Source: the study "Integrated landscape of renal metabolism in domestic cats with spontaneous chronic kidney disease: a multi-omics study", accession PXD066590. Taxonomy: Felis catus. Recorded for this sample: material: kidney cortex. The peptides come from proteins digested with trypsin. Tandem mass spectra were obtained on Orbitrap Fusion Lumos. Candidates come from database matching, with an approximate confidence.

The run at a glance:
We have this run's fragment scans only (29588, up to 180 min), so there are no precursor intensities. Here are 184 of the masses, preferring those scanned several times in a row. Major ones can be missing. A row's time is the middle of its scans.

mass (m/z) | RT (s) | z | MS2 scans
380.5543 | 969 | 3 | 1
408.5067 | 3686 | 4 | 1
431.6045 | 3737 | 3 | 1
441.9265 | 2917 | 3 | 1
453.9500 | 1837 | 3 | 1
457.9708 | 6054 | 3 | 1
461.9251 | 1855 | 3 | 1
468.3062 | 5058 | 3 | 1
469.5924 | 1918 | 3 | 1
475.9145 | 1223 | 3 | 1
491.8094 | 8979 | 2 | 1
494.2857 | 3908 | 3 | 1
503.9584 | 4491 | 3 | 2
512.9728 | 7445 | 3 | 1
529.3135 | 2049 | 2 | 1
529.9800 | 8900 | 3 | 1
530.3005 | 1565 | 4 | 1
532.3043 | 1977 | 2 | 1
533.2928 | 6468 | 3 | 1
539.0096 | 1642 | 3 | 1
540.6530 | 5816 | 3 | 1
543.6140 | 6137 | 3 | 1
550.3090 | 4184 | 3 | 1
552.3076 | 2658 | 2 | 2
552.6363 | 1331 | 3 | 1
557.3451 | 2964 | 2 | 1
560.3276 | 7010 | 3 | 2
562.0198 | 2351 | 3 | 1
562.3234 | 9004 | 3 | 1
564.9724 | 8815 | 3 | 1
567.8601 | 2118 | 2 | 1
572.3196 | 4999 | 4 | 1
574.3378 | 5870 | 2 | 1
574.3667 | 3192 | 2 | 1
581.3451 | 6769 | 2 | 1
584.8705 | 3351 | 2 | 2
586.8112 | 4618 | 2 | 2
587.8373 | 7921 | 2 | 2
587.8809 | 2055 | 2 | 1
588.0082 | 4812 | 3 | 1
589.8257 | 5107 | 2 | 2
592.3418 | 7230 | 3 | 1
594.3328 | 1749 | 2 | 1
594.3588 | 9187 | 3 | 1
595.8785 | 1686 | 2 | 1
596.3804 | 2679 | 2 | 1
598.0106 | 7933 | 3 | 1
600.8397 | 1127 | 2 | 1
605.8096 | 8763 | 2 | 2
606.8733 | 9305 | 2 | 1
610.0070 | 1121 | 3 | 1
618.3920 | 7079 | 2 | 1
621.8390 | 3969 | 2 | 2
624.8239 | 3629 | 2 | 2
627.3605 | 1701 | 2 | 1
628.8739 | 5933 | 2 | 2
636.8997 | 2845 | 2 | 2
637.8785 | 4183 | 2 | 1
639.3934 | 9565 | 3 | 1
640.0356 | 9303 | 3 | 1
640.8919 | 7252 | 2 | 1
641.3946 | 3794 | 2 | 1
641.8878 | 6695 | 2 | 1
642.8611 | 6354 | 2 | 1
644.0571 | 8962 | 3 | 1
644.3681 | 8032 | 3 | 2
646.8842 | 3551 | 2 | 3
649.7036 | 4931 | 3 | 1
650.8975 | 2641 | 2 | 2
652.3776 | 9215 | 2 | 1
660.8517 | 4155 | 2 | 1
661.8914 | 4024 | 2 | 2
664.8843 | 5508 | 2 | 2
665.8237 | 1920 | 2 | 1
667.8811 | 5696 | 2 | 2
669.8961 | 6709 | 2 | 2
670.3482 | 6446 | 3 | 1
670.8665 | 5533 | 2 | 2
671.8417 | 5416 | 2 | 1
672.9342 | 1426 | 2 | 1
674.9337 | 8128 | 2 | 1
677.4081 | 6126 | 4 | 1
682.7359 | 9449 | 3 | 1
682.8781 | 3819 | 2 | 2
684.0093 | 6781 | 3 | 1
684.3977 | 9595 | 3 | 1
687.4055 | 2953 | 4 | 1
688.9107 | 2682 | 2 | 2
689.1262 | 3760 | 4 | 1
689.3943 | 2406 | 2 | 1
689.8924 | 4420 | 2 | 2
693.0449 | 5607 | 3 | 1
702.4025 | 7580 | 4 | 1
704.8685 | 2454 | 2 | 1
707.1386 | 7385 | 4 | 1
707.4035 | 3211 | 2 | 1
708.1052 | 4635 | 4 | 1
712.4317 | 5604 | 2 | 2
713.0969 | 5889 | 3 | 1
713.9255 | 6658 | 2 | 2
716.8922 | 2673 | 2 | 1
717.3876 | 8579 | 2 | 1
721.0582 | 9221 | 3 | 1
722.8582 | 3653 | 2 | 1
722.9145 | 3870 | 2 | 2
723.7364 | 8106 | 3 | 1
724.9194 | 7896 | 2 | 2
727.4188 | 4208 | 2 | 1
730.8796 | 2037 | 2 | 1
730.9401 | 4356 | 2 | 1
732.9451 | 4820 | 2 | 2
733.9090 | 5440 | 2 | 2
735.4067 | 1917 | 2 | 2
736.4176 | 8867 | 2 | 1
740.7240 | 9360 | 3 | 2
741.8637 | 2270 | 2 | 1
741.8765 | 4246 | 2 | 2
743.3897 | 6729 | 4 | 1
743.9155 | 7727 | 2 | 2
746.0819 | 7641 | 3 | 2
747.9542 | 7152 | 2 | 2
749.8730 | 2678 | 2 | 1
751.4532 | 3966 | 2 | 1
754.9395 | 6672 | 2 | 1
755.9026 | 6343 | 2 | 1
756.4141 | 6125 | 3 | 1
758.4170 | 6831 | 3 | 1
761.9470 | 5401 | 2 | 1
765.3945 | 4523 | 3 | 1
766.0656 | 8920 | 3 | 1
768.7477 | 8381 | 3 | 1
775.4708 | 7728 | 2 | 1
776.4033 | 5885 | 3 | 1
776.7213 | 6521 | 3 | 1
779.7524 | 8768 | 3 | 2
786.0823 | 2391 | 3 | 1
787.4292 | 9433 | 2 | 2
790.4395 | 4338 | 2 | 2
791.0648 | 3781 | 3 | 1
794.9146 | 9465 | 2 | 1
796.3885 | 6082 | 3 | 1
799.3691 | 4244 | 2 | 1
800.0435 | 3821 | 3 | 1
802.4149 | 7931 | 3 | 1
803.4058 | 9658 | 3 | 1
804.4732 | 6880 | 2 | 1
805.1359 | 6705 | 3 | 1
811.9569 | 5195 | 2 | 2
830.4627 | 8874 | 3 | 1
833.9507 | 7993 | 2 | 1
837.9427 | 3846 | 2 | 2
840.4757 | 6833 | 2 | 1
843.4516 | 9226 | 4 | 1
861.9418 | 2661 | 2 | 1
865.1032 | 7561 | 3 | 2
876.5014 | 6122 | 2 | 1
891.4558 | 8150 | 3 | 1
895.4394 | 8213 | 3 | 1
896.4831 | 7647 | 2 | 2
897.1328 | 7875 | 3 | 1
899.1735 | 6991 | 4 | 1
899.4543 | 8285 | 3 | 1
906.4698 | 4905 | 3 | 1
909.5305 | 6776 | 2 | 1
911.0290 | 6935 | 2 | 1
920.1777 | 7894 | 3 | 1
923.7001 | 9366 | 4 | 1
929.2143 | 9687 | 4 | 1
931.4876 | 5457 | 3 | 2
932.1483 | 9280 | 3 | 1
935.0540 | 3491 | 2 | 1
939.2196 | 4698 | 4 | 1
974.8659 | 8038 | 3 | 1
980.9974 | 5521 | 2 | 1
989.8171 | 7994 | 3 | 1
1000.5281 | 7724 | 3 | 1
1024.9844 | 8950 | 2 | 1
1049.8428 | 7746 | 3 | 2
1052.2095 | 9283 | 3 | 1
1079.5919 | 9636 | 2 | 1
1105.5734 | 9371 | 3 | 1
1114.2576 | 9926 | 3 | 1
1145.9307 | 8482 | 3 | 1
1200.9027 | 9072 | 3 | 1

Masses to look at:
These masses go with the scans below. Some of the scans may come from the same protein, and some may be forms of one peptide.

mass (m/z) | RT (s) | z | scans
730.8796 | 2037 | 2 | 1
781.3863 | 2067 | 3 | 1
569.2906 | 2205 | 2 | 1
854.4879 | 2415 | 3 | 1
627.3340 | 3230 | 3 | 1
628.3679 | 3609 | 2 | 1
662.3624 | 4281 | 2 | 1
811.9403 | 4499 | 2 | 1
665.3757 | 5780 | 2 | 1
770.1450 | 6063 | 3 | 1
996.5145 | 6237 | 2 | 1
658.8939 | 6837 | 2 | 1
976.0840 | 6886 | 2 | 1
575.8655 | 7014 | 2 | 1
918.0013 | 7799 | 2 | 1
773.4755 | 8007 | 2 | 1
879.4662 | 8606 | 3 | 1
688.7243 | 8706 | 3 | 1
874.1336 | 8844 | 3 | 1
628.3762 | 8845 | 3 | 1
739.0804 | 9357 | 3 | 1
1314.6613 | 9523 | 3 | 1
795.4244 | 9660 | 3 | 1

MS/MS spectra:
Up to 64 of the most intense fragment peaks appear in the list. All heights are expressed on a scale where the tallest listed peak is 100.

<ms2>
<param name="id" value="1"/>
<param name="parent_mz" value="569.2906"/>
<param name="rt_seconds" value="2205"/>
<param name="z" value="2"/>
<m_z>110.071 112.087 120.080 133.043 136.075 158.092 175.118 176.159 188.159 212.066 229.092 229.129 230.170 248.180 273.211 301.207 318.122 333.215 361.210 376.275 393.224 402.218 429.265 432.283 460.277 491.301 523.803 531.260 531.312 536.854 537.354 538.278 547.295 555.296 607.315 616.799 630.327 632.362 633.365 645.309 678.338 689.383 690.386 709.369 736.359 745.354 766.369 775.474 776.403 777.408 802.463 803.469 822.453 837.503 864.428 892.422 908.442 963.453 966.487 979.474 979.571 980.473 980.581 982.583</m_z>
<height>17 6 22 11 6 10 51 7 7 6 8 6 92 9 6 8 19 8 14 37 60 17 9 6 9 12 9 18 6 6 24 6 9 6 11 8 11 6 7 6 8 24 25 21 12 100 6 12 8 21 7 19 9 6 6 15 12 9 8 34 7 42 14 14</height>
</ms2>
Candidate: [TMT6plex]-GDEVDFAR
Estimated confidence: high
Fragment annotation: 112.087 immonium R-NH3, 120.080 immonium F, 158.092 y1-NH3+, 175.118 y1+, 229.129 y2-NH3+, 230.170 whole tag, 393.224 y3+, 402.218 b2+, 531.260 b3+, 607.315 y5+, 630.327 b4+, 736.359 y6+, 745.354 b5+, 864.428 a6+, 892.422 b6+, 963.453 b7+
Probably mixed in: [TMT6plex]-MVATGIC[Carbamidomethyl]R, 2+, precursor 568.81. Ions: 460.277 b2+, 531.312 b3+, 632.362 b4+, 689.383 b5+, 776.403 y7+, 802.463 b6+

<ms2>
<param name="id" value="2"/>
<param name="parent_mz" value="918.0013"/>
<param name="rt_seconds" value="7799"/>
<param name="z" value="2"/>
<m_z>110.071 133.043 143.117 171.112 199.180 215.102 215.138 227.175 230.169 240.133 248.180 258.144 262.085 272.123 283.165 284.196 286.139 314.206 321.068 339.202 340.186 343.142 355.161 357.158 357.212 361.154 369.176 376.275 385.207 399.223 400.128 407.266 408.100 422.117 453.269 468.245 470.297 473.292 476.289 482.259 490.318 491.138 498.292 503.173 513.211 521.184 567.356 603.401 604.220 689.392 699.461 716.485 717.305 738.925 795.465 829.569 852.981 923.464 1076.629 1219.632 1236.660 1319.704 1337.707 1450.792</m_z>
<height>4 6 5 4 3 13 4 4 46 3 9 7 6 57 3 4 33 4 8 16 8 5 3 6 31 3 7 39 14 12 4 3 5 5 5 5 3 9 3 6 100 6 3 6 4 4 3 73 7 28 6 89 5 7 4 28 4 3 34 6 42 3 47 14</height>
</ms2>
Candidate: VDGLLTC[Carbamidomethyl]C[Carbamidomethyl]SILINK[TMT6plex]
Estimated confidence: high
Fragment annotation: 133.043 immonium C(cam), 143.117 int. GL-CO, 171.112 int. GL, 199.180 int. LL-CO, 215.102 b2+, 215.138 int. LT, 227.175 int. LL, 230.169 whole tag, 262.085 int. TC[Carbamidomethyl], 272.123 b3+, 284.196 int. GLL, 286.139 int. DGL, 314.206 int. SIL, 321.068 int. C[Carbamidomethyl]C[Carbamidomethyl], 343.142 int. C[Carbamidomethyl]SI-H2O, 357.212 a4+, 361.154 int. C[Carbamidomethyl]SI, 376.275 y1+, 385.207 b4+, 399.223 int. DGLL, 408.100 int. C[Carbamidomethyl]C[Carbamidomethyl]S, 422.117 int. TC[Carbamidomethyl]C[Carbamidomethyl], 470.297 a5+, 473.292 y2-NH3+, 490.318 y2+, 498.292 b5+, 521.184 int. C[Carbamidomethyl]C[Carbamidomethyl]SI, 603.401 y3+, 699.461 y4-NH3+, 716.485 y4+, 829.569 y5+, 1076.629 y7+, 1219.632 y8-NH3+, 1236.660 y8+, 1319.704 y9-H2O+, 1337.707 y9+, 1450.792 y10+

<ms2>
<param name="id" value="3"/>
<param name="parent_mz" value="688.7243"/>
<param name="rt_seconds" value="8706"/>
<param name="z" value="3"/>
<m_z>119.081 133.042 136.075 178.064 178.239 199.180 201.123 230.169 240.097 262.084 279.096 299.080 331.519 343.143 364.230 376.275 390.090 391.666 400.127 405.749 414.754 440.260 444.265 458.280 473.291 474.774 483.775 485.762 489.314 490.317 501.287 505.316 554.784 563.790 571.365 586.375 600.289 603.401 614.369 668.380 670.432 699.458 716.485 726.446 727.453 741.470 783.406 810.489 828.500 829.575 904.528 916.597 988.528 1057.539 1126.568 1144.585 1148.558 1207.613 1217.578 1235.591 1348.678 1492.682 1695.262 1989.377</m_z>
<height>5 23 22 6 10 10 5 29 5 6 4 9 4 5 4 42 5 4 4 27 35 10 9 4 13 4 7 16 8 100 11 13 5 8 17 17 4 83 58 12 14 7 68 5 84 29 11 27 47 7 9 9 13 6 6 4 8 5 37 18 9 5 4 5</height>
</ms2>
Relative to scan 2, this peptide measures about 229.16 Da heavier. Shared peaks include scan 2's y1+, y2+, y3+, y4+ and y5+. Moved by the same mass: that scan's b2+ to 444.265, b3+ to 501.287, b4+ to 614.369, b5+ to 727.453.
Candidate: [TMT6plex]-VDGLLTC[Carbamidomethyl]C[Carbamidomethyl]SILINK[TMT6plex]
Estimated confidence: high
Fragment annotation: 133.042 immonium C(cam), 201.123 int. SI, 230.169 whole tag, 262.084 int. TC[Carbamidomethyl], 376.275 y1+, 444.265 b2+, 473.291 a3+, 490.317 y2+, 501.287 b3+, 586.375 y3-NH3+, 603.401 y3+, 614.369 b4+, 699.458 y4-NH3+, 716.485 y4+, 727.453 b5+, 810.489 b6-H2O+, 828.500 b6+, 829.575 y5+, 916.597 y6+, 988.528 b7+, 1148.558 b8+, 1217.578 b9-H2O+, 1235.591 b9+, 1348.678 b10+

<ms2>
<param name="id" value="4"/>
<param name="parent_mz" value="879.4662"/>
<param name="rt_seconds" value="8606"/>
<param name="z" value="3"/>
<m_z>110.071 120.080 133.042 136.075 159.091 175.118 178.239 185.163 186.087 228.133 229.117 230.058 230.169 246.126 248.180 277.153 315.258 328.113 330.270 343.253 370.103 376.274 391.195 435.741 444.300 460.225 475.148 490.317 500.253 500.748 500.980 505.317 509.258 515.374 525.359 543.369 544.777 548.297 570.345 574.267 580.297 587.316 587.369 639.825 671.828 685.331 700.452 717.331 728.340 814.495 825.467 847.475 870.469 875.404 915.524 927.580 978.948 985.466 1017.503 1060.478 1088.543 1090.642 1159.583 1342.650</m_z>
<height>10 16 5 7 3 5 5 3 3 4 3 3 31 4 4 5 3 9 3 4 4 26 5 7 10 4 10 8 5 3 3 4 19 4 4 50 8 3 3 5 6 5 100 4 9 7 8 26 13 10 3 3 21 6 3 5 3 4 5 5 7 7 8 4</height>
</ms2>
Candidate: [TMT6plex]-LTVPDDM[Oxidation]AANC[Carbamidomethyl]IYLNIPNK[TMT6plex]
Estimated confidence: high
Fragment annotation: 133.042 immonium C(cam), 136.075 immonium Y, 186.087 int. AN, 228.133 int. LN, 230.169 whole tag, 277.153 int. IY, 315.258 a1+, 328.113 int. PDD, 343.253 b1+, 376.274 y1+, 391.195 int. YLN, 444.300 b2+, 475.148 int. PDDM[Oxidation], 490.317 y2+, 515.374 a3+, 525.359 b3-H2O+, 543.369 b3+, 570.345 y3-NH3+, 587.369 y3+, 700.452 y4+, 814.495 y5+, 870.469 b6+, 927.580 y6+, 1017.503 b7+, 1088.543 b8+, 1090.642 y7+, 1159.583 b9+

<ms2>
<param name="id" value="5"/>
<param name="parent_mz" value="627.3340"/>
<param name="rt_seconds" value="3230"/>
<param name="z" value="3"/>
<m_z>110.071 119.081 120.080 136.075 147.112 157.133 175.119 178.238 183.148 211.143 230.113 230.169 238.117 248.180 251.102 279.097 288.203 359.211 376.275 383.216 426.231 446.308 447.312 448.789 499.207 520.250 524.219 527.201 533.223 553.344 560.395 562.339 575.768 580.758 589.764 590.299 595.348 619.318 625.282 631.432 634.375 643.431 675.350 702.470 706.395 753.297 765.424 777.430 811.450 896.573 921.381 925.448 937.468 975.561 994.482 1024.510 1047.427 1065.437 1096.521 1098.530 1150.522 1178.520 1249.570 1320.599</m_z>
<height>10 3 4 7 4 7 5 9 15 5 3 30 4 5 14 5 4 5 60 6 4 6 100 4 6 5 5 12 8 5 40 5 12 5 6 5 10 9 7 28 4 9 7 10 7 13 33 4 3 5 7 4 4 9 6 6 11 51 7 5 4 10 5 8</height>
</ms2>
Candidate: unknown

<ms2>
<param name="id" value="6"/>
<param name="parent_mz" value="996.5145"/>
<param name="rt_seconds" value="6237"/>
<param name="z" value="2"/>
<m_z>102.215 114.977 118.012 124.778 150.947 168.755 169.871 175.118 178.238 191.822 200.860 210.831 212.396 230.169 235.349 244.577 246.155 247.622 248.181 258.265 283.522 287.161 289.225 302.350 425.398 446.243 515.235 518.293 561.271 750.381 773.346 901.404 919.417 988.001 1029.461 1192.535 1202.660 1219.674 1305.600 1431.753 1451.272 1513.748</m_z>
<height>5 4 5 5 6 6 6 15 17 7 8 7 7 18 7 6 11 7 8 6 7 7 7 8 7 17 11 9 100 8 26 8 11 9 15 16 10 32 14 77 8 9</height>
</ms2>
Candidate: [TMT6plex]-SEDPDQQYLILNTAR
Estimated confidence: high
Fragment annotation: 175.118 y1+, 230.169 whole tag, 246.155 y2+, 446.243 b2+, 518.293 int. QYLI, 561.271 b3+, 773.346 b5+, 901.404 b6+, 988.001 p-NH3++, 1029.461 b7+, 1192.535 b8+, 1202.660 y10-NH3+, 1219.674 y10+, 1305.600 b9+, 1431.753 y12+, 1513.748 b11-H2O+

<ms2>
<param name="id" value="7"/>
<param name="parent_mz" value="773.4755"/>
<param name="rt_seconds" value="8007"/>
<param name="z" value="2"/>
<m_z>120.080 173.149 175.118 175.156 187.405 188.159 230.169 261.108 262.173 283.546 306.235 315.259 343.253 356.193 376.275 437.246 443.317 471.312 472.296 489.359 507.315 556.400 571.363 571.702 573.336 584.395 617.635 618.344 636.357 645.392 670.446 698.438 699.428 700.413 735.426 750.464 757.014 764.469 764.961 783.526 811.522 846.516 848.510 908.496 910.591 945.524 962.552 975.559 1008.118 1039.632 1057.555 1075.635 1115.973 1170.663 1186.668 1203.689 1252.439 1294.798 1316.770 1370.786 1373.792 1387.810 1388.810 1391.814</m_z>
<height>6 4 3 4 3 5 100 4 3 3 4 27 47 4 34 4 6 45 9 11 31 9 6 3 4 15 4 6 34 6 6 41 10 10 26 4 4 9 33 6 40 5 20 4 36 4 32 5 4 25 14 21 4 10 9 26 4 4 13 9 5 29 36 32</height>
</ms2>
Candidate: [TMT6plex]-LQLNLVEMK[TMT6plex]
Estimated confidence: high
Fragment annotation: 230.169 whole tag, 315.259 a1+, 343.253 b1+, 356.193 int. QLN, 376.275 y1+, 443.317 a2+, 471.312 b2+, 507.315 y2+, 556.400 a3+, 584.395 b3+, 618.344 y3-H2O+, 636.357 y3+, 670.446 a4+, 698.438 b4+, 735.426 y4+, 764.469 p-H2O++, 764.961 p-NH3++, 783.526 a5+, 811.522 b5+, 848.510 y5+, 910.591 b6+, 945.524 y6-NH3+, 962.552 y6+, 1039.632 b7+, 1075.635 y7+, 1170.663 b8+, 1186.668 y8-NH3+, 1203.689 y8+

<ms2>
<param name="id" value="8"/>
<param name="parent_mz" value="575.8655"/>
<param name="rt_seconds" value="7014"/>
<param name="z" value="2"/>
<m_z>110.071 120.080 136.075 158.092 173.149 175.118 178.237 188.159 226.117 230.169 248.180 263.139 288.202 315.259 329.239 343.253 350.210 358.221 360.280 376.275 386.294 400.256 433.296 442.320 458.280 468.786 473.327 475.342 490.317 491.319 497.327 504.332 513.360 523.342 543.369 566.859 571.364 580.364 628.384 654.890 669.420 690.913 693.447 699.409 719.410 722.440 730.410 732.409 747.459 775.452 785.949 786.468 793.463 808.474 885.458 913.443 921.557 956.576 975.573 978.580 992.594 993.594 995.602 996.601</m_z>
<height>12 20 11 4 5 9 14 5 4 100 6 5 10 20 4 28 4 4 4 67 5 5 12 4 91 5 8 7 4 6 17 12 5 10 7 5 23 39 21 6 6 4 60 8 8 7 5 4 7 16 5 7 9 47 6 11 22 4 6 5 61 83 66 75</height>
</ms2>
Candidate: none found

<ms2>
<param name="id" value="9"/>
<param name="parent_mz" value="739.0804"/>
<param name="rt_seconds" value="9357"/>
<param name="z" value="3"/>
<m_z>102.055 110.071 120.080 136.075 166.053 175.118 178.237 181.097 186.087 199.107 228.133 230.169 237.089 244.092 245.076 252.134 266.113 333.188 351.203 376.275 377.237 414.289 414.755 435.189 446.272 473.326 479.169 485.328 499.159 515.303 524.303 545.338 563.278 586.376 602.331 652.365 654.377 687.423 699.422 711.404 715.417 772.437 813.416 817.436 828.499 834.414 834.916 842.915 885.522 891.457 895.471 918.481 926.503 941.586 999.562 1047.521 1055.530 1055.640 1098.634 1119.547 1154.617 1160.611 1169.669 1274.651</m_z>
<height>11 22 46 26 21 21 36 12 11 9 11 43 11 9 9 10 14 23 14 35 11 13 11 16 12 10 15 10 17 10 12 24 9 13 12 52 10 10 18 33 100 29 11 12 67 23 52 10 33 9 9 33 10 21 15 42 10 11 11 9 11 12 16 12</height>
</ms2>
Candidate: [TMT6plex]-AIATELLNLEC[Carbamidomethyl]NVVIASR
Estimated confidence: high
Fragment annotation: 102.055 immonium E, 175.118 y1+, 230.169 whole tag, 333.188 y3+, 414.289 b2+, 446.272 y4+, 485.328 b3+, 545.338 y5+, 586.376 b4+, 687.423 a5+, 715.417 b5+, 828.499 b6+, 918.481 y8+, 941.586 b7+, 1047.521 y9+, 1055.640 b8+, 1160.611 y10+, 1274.651 y11+

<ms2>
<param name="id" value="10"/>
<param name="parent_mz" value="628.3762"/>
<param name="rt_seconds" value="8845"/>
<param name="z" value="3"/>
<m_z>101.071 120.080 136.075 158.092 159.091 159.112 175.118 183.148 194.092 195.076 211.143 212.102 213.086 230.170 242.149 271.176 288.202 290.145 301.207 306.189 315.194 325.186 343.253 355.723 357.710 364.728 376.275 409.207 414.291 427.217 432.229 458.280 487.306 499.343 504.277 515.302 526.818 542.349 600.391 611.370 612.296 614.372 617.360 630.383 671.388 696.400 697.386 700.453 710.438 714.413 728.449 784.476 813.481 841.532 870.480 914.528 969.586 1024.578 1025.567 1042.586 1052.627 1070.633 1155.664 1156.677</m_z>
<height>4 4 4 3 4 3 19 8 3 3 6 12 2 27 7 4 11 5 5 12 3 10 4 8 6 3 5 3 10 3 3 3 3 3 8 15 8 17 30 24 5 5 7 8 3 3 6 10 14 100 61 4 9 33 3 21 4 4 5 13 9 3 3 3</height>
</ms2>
Candidate: [TMT6plex]-ALQSVLQTVPLSELR
Estimated confidence: high
Fragment annotation: 101.071 immonium Q, 158.092 y1-NH3+, 175.118 y1+, 183.148 int. PL-CO, 211.143 int. PL, 230.170 whole tag, 242.149 int. LQ, 271.176 y2-NH3+, 288.202 y2+, 301.207 b1+, 357.710 y6++, 414.291 b2+, 427.217 int. PLSE, 504.277 y4+, 542.349 b3+, 611.370 b4-H2O+, 617.360 y5+, 671.388 y12++, 696.400 y6-H2O+, 697.386 y6-NH3+, 700.453 a5+, 710.438 b5-H2O+, 714.413 y6+, 728.449 b5+, 813.481 y7+, 841.532 b6+, 914.528 y8+, 969.586 b7+, 1024.578 y9-H2O+, 1025.567 y9-NH3+, 1042.586 y9+, 1052.627 b8-H2O+, 1070.633 b8+, 1155.664 y10+, 1156.677 y10+ isotope

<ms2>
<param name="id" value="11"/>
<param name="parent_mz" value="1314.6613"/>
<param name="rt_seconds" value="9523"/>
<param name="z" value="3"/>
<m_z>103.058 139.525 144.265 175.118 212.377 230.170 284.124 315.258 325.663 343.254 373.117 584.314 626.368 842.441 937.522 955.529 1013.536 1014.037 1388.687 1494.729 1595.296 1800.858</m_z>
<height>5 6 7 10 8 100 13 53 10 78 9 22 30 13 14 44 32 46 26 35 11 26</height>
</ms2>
Candidate: [TMT6plex]-LPADESLPDC[Carbamidomethyl]VFVEDVAVVC[Carbamidomethyl]EETALITRPGAPSR
Estimated confidence: low
Fragment annotation: 175.118 y1+, 230.170 whole tag, 284.124 int. PAD, 315.258 a1+, 343.254 b1+, 373.117 int. PDC[Carbamidomethyl], 584.314 y6+, 626.368 b4+, 842.441 b6+, 937.522 b7-H2O+, 955.529 b7+, 1013.536 y19++, 1014.037 y19++ isotope

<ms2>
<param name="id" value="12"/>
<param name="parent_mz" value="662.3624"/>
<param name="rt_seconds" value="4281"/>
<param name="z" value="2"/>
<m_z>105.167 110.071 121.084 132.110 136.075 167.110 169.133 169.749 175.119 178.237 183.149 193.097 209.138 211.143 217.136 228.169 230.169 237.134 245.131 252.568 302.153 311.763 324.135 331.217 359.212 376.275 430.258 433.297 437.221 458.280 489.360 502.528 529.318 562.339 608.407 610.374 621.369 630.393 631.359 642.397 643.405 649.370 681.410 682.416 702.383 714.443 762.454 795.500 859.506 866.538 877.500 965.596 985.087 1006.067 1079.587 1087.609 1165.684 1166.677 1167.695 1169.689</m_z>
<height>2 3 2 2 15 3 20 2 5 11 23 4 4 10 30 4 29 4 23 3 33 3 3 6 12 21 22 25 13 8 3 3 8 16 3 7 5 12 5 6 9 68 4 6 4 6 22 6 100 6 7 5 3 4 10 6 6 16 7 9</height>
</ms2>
Candidate: none found

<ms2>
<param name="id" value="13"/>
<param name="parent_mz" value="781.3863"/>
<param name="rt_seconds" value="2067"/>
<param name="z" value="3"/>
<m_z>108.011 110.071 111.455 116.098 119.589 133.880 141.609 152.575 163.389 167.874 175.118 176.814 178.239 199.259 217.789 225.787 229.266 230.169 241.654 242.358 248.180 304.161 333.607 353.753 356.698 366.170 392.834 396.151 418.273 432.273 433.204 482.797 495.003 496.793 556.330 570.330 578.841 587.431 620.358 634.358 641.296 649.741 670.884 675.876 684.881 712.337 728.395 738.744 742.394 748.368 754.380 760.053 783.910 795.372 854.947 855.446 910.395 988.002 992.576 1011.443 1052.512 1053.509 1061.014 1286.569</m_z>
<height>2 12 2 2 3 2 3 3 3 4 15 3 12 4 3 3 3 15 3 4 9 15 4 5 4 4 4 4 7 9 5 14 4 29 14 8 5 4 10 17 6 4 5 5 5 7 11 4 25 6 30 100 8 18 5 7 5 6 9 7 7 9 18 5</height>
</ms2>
Candidate: [TMT6plex]-K[TMT6plex]FEEFQTDM[Oxidation]AAHEER
Estimated confidence: high
Fragment annotation: 110.071 immonium H, 175.118 y1+, 230.169 whole tag, 304.161 y2+, 396.151 int. HEE, 432.273 b3++, 433.204 y3+, 496.793 b4++, 570.330 b5++, 587.431 b1+, 634.358 b6++, 641.296 y5+, 675.876 b7-H2O++, 684.881 b7++, 712.337 y6+, 742.394 b8++, 760.053 p-CH4SO+++, 795.372 y7-CH4SO+, 910.395 y8-CH4SO+, 992.576 b4+, 1011.443 y9-CH4SO+, 1286.569 y11-CH4SO+

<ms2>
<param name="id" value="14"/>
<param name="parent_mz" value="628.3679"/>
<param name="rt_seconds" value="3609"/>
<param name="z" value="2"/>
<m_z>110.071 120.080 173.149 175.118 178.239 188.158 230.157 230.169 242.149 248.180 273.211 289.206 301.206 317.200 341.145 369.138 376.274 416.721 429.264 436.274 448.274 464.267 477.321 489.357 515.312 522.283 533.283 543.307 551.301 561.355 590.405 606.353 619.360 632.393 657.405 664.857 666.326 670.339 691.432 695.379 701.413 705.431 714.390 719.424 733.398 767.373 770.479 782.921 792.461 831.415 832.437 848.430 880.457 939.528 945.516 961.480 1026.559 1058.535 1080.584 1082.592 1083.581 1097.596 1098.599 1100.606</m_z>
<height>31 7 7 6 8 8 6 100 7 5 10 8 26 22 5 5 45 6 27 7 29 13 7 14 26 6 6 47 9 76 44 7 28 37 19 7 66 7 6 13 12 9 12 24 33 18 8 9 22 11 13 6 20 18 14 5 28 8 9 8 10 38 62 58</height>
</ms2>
Candidate: [TMT6plex]-SFSDTLK[TMT6plex]
Estimated confidence: high
Fragment annotation: 120.080 immonium F, 230.169 whole tag, 289.206 a1+, 317.200 b1+, 376.274 y1+, 436.274 a2+, 464.267 b2+, 489.357 y2+, 551.301 b3+, 590.405 y3+, 619.360 p-H2O++, 666.326 b4+, 705.431 y4+, 767.373 b5+, 792.461 y5+, 880.457 b6+, 939.528 y6+

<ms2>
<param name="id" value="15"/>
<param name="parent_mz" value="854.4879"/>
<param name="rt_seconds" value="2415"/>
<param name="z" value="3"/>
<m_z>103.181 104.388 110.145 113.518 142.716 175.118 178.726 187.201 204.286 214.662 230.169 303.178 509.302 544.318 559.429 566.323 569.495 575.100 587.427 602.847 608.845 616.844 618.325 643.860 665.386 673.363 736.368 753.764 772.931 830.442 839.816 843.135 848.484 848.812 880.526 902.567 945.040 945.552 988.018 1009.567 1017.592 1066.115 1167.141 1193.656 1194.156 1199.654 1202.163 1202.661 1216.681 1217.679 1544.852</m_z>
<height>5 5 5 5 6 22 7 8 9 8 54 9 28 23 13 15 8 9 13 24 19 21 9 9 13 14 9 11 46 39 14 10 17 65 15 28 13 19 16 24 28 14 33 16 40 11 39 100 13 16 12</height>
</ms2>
Candidate: [TMT6plex]-K[TMT6plex]LSDDNTIGK[TMT6plex]EEIQQR
Estimated confidence: high
Fragment annotation: 175.118 y1+, 230.169 whole tag, 303.178 y2+, 509.302 b5++, 544.318 y4+, 559.429 a1+, 566.323 b6++, 587.427 b1+, 608.845 y8++, 616.844 b7++, 665.386 y9++, 673.363 y5+, 772.931 y11++, 830.442 y12++, 848.484 p-H2O+++, 848.812 p-NH3+++, 880.526 b10++, 902.567 b4+, 945.040 b11++, 988.018 y15++, 1009.567 b12++, 1017.592 b5+, 1066.115 b13++, 1194.156 b15++, 1199.654 y8-NH3+, 1216.681 y8+, 1217.679 y8+ isotope, 1544.852 y11+

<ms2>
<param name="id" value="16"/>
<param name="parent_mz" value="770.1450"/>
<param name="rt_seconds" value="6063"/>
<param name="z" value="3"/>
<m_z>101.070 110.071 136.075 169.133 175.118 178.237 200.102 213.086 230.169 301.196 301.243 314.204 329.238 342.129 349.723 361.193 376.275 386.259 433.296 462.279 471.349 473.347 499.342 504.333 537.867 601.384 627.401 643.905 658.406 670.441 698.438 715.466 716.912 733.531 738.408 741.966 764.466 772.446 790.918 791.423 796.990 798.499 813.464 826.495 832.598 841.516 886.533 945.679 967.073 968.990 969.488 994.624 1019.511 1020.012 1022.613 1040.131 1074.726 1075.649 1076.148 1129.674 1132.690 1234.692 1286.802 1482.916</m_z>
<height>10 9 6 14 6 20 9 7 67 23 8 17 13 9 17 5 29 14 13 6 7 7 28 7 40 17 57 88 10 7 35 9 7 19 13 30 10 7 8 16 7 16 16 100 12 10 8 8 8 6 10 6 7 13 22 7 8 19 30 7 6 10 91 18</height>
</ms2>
Candidate: [TMT6plex]-VGLQAQPVPDEIVK[TMT6plex]K[TMT6plex]
Estimated confidence: high
Fragment annotation: 101.070 immonium Q, 200.102 int. QA, 213.086 int. PD, 230.169 whole tag, 301.243 a1+, 329.238 b1+, 342.129 int. PDE, 376.275 y1+, 386.259 b2+, 471.349 a3+, 473.347 y4++, 499.342 b3+, 537.867 y5++, 627.401 b4+, 643.905 y7++, 670.441 a5+, 698.438 b5+, 733.531 y2+, 741.966 y9++, 764.466 p-NH3+++, 796.990 y10-H2O++, 798.499 a6+, 826.495 b6+, 832.598 y3+, 841.516 y11++, 945.679 y4+, 967.073 b14++, 994.624 a8+, 1022.613 b8+, 1074.726 y5+, 1234.692 b10+, 1286.802 y7+, 1482.916 y9+

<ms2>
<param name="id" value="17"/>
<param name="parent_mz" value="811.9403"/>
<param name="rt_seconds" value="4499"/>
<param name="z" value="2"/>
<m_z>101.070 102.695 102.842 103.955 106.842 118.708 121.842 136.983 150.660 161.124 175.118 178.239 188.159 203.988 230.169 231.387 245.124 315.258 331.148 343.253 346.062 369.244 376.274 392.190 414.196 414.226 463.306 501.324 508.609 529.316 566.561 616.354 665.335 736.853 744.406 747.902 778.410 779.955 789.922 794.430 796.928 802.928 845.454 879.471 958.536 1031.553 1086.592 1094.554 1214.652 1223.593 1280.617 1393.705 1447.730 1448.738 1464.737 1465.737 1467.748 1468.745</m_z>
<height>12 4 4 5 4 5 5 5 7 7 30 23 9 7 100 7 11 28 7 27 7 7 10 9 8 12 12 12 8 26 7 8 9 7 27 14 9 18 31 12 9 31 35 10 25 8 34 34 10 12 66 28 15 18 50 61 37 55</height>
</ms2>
Candidate: [TMT6plex]-LGESQTLQQFSR
Estimated confidence: high
Fragment annotation: 101.070 immonium Q, 175.118 y1+, 230.169 whole tag, 245.124 y2-NH3+, 315.258 a1+, 343.253 b1+, 392.190 y3-NH3+, 501.324 a3+, 529.316 b3+, 665.335 y5+, 744.406 b5+, 778.410 y6+, 802.928 p-H2O++, 845.454 b6+, 879.471 y7+, 958.536 b7+, 1086.592 b8+, 1094.554 y9+, 1214.652 b9+, 1223.593 y10+, 1280.617 y11+

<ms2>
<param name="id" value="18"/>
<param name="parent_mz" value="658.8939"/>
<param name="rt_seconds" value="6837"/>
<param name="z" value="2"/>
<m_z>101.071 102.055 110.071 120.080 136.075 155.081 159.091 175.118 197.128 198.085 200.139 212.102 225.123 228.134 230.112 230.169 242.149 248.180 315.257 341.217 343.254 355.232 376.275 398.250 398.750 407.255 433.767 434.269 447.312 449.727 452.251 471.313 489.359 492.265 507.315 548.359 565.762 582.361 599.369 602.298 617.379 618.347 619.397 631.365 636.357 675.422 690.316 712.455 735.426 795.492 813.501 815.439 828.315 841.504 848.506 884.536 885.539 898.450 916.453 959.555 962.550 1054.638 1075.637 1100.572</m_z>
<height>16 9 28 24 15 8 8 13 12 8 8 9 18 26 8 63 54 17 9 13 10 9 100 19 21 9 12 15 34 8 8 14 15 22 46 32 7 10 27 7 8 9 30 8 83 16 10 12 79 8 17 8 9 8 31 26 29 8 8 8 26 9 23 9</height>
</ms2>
Relative to scan 7, the neutral mass is about 229.16 Da lighter. Shared peaks include that scan's y1+, y2+, y3+, y4+, y5+, y6+ and y7+. Moved by the same mass: that scan's b2+ to 242.149, b3+ to 355.232, b5+ to 582.361.
Candidate: LQLNLVEMK[TMT6plex]
Estimated confidence: high
Fragment annotation: 101.071 immonium Q, 102.055 immonium E, 225.123 b2-NH3+, 230.169 whole tag, 242.149 b2+, 341.217 int. LNL, 355.232 b3+, 376.275 y1+, 452.251 b4-NH3+, 507.315 y2+, 582.361 b5+, 618.347 y3-H2O+, 636.357 y3+, 735.426 y4+, 848.506 y5+, 962.550 y6+, 1075.637 y7+

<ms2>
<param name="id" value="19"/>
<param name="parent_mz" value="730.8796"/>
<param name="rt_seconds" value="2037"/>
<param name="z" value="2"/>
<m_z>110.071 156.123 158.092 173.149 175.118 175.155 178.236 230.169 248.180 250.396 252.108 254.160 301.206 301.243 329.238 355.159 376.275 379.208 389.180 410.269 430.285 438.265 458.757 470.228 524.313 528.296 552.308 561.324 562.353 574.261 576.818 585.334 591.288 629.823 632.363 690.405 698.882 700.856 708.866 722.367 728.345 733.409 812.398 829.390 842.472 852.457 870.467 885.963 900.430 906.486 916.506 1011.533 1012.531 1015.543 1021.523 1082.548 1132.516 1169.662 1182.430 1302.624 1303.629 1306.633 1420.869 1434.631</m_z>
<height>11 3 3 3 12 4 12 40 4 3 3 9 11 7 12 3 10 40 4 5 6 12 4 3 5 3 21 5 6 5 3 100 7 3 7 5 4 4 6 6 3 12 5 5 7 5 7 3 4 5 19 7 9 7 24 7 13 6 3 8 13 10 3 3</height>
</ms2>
Candidate: [TMT6plex]-VTMATHPDGFR
Estimated confidence: high
Fragment annotation: 110.071 immonium H, 158.092 y1-NH3+, 175.118 y1+, 230.169 whole tag, 301.243 a1+, 329.238 b1+, 379.208 y3+, 430.285 b2+, 561.324 b3+, 574.261 y5-NH3+, 591.288 y5+, 632.363 b4+, 722.367 p-NH3++, 728.345 y6+, 733.409 b5+, 829.390 y7+, 842.472 a6+, 852.457 b6-H2O+, 870.467 b6+, 900.430 y8+, 1082.548 b8+, 1132.516 y10+

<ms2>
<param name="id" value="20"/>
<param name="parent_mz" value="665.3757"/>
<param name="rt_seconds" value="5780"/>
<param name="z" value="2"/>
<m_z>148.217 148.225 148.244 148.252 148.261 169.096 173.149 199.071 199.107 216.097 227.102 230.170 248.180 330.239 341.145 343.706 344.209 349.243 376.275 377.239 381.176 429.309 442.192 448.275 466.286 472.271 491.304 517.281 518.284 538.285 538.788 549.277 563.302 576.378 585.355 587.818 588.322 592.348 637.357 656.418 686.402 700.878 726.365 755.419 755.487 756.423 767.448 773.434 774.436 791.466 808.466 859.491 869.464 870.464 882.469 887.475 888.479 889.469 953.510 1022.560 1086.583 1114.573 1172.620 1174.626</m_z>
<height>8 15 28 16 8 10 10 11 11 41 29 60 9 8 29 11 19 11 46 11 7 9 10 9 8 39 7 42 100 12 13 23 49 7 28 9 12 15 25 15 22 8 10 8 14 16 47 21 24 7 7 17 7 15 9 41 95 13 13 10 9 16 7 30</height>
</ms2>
Candidate: [TMT6plex]-FAN[Deamidated]YIDK[TMT6plex]
Estimated confidence: high
Fragment annotation: 230.170 whole tag, 349.243 a1+, 376.275 y1+, 377.239 b1+, 448.275 b2+, 491.304 y2+, 563.302 b3+, 726.365 b4+, 767.448 y4+, 882.469 y5+, 953.510 y6+

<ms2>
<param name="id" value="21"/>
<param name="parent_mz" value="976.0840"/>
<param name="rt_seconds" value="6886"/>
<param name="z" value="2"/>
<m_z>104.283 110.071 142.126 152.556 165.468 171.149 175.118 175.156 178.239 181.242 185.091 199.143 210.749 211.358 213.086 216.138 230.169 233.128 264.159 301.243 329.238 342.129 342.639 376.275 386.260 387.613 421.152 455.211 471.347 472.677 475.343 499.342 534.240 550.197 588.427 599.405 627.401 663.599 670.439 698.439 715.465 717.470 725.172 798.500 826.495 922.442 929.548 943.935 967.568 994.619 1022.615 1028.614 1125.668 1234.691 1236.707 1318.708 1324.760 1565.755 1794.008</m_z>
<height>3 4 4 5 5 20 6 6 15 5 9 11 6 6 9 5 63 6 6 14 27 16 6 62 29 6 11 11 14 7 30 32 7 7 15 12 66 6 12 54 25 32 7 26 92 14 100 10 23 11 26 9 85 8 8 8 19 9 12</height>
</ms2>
Against scan 16, the neutral mass is about 357.26 Da lighter. The peaks in common include that scan's b2+, b3+, b4+, b5+, b6+, b8+, b10+ and y1+. Shifted by that mass: scan 16's y3+ to 475.343 (y2+ here), y4+ to 588.427 (y3+ here), y5+ to 717.470 (y4+ here), y7+ to 929.548 (y6+ here), y9+ to 1125.668 (y8+ here).
Candidate: [TMT6plex]-VGLQAQPVPDEIVK[TMT6plex]
Estimated confidence: high
Fragment annotation: 185.091 int. PD-CO, 213.086 int. PD, 230.169 whole tag, 301.243 a1+, 329.238 b1+, 342.129 int. PDE, 376.275 y1+, 386.260 b2+, 455.211 int. PDEI, 471.347 a3+, 475.343 y2+, 499.342 b3+, 588.427 y3+, 599.405 a4+, 627.401 b4+, 670.439 a5+, 698.439 b5+, 717.470 y4+, 798.500 a6+, 826.495 b6+, 929.548 y6+, 967.568 p-NH3++, 994.619 a8+, 1022.615 b8+, 1028.614 y7+, 1125.668 y8+, 1234.691 b10+, 1236.707 y9-NH3+, 1324.760 y10+

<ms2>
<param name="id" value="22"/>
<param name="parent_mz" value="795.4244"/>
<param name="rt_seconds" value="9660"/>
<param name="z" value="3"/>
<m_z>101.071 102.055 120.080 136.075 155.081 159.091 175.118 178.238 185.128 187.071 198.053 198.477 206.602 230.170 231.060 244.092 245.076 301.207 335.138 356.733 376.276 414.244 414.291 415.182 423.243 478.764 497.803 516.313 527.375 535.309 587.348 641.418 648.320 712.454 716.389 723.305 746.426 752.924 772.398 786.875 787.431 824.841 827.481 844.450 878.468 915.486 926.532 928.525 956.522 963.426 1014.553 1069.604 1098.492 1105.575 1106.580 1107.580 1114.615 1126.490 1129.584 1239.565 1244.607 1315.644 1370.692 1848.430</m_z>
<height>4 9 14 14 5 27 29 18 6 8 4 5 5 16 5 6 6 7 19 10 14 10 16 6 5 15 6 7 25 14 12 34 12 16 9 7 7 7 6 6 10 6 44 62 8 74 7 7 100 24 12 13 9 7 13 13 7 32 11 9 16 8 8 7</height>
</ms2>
Candidate: [TMT6plex]-ALINADELAN[Deamidated]DVAGAEALLDR
Estimated confidence: high
Fragment annotation: 102.055 immonium E, 175.118 y1+, 185.128 int. LA, 187.071 int. AD, 230.170 whole tag, 231.060 int. N[Deamidated]D, 245.076 int. DE, 301.207 b1+, 414.291 b2+, 415.182 int. LAN[Deamidated]D, 516.313 y4+, 527.375 b3+, 587.348 y5+, 641.418 b4+, 712.454 b5+, 716.389 y6+, 787.431 y7+, 827.481 b6+, 844.450 y8+, 915.486 y9+, 928.525 a7+, 956.522 b7+, 1014.553 y10+, 1069.604 b8+, 1129.584 y11+, 1244.607 y12+, 1315.644 y13+, 1370.692 b11+

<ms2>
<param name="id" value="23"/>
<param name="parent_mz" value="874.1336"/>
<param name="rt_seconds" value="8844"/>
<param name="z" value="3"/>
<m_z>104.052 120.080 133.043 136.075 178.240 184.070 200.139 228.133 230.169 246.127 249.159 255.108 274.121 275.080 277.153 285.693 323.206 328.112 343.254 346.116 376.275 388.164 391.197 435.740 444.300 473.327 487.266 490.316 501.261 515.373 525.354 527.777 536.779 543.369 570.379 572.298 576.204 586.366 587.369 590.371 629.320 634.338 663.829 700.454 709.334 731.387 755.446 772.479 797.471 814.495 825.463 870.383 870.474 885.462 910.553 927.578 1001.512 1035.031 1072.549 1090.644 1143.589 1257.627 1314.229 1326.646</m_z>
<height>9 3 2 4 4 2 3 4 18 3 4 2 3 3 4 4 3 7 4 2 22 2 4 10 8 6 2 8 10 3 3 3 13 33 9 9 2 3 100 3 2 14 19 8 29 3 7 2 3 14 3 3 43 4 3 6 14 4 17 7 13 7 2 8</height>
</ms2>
Compared with scan 4, this peptide measures about 16.00 Da lighter. The peaks in common include scan 4's b6+, y1+, y2+, y3+, y4+, y5+, y6+ and y7+. Shifted by that mass: that scan's b7+ to 1001.512, b8+ to 1072.549, b9+ to 1143.589.
Candidate: [TMT6plex]-LTVPDDMAANC[Carbamidomethyl]IYLNIPNK[TMT6plex]
Estimated confidence: high
Fragment annotation: 104.052 immonium M, 133.043 immonium C(cam), 136.075 immonium Y, 200.139 int. LN-CO, 228.133 int. LN, 230.169 whole tag, 246.127 int. C[Carbamidomethyl]I-CO, 249.159 int. IY-CO, 274.121 int. C[Carbamidomethyl]I, 275.080 int. NC[Carbamidomethyl], 277.153 int. IY, 328.112 int. PDD, 343.254 b1+, 346.116 int. ANC[Carbamidomethyl], 376.275 y1+, 388.164 int. NC[Carbamidomethyl]I, 391.197 int. YLN, 444.300 b2+, 490.316 y2+, 515.373 a3+, 525.354 b3-H2O+, 543.369 b3+, 587.369 y3+, 700.454 y4+, 755.446 b5+, 797.471 y5-NH3+, 814.495 y5+, 870.474 b6+, 910.553 y6-NH3+, 927.578 y6+, 1001.512 b7+, 1072.549 b8+, 1090.644 y7+, 1143.589 b9+, 1257.627 b10+

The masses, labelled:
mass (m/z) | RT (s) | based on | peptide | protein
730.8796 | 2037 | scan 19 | [TMT6plex]-VTMATHPDGFR | Aspartate dehydrogenase domain-containing protein (A0ABI8AL06)
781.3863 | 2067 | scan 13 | [TMT6plex]-K[TMT6plex]FEEFQTDM[Oxidation]AAHEER | SPTAN1
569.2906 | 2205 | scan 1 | [TMT6plex]-GDEVDFAR | DDAH1
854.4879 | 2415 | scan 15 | [TMT6plex]-K[TMT6plex]LSDDNTIGK[TMT6plex]EEIQQR | SPTAN1
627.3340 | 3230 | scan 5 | unlabelled | -
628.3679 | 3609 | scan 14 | [TMT6plex]-SFSDTLK[TMT6plex] | PDCD10
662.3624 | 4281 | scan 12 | unlabelled | -
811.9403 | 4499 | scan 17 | [TMT6plex]-LGESQTLQQFSR | SPTAN1
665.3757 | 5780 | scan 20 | [TMT6plex]-FAN[Deamidated]YIDK[TMT6plex] | VIM
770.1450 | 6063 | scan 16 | [TMT6plex]-VGLQAQPVPDEIVK[TMT6plex]K[TMT6plex] | ANK3
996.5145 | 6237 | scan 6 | [TMT6plex]-SEDPDQQYLILNTAR | VPS35
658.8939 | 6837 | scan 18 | LQLNLVEMK[TMT6plex] | DDAH1
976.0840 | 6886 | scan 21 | [TMT6plex]-VGLQAQPVPDEIVK[TMT6plex] | ANK3
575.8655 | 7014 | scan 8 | unlabelled | -
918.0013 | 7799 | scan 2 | VDGLLTC[Carbamidomethyl]C[Carbamidomethyl]SILINK[TMT6plex] | DDAH1
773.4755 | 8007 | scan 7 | [TMT6plex]-LQLNLVEMK[TMT6plex] | DDAH1
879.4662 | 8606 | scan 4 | [TMT6plex]-LTVPDDM[Oxidation]AANC[Carbamidomethyl]IYLNIPNK[TMT6plex] | DDAH1
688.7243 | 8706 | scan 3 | [TMT6plex]-VDGLLTC[Carbamidomethyl]C[Carbamidomethyl]SILINK[TMT6plex] | DDAH1
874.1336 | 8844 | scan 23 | [TMT6plex]-LTVPDDMAANC[Carbamidomethyl]IYLNIPNK[TMT6plex] | DDAH1
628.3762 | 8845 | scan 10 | [TMT6plex]-ALQSVLQTVPLSELR | PSMD5
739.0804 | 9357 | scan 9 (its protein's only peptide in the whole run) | [TMT6plex]-AIATELLNLEC[Carbamidomethyl]NVVIASR | PECR (rests on one peptide)
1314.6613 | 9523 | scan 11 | [TMT6plex]-LPADESLPDC[Carbamidomethyl]VFVEDVAVVC[Carbamidomethyl]EETALITRPGAPSR (uncertain) | DDAH1, if the peptide is right
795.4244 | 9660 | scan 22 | [TMT6plex]-ALINADELAN[Deamidated]DVAGAEALLDR | SPTAN1

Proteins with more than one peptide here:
- Scans 1, 2, 3, 4, 7, 18 and 23: 4 peptides of Dimethylargininase (DDAH1, A0ABI7YPM5). These scans cover residues 35-42, 112-120, 212-230 and 268-281 of its 374 residues. Scan 11 may belong here too.
- Scans 13, 15, 17 and 22: 4 peptides of Spectrin alpha, non-erythrocytic 1 (SPTAN1, A0ABI8AFX9). These scans cover residues 190-204, 382-402, 1547-1558 and 1829-1844 of its 2472 residues.
- Scans 16 and 21: 2 peptides of Ankyrin 3 (ANK3, A0ABI7YVL6). These scans cover residues 1176-1190 of its 1877 residues.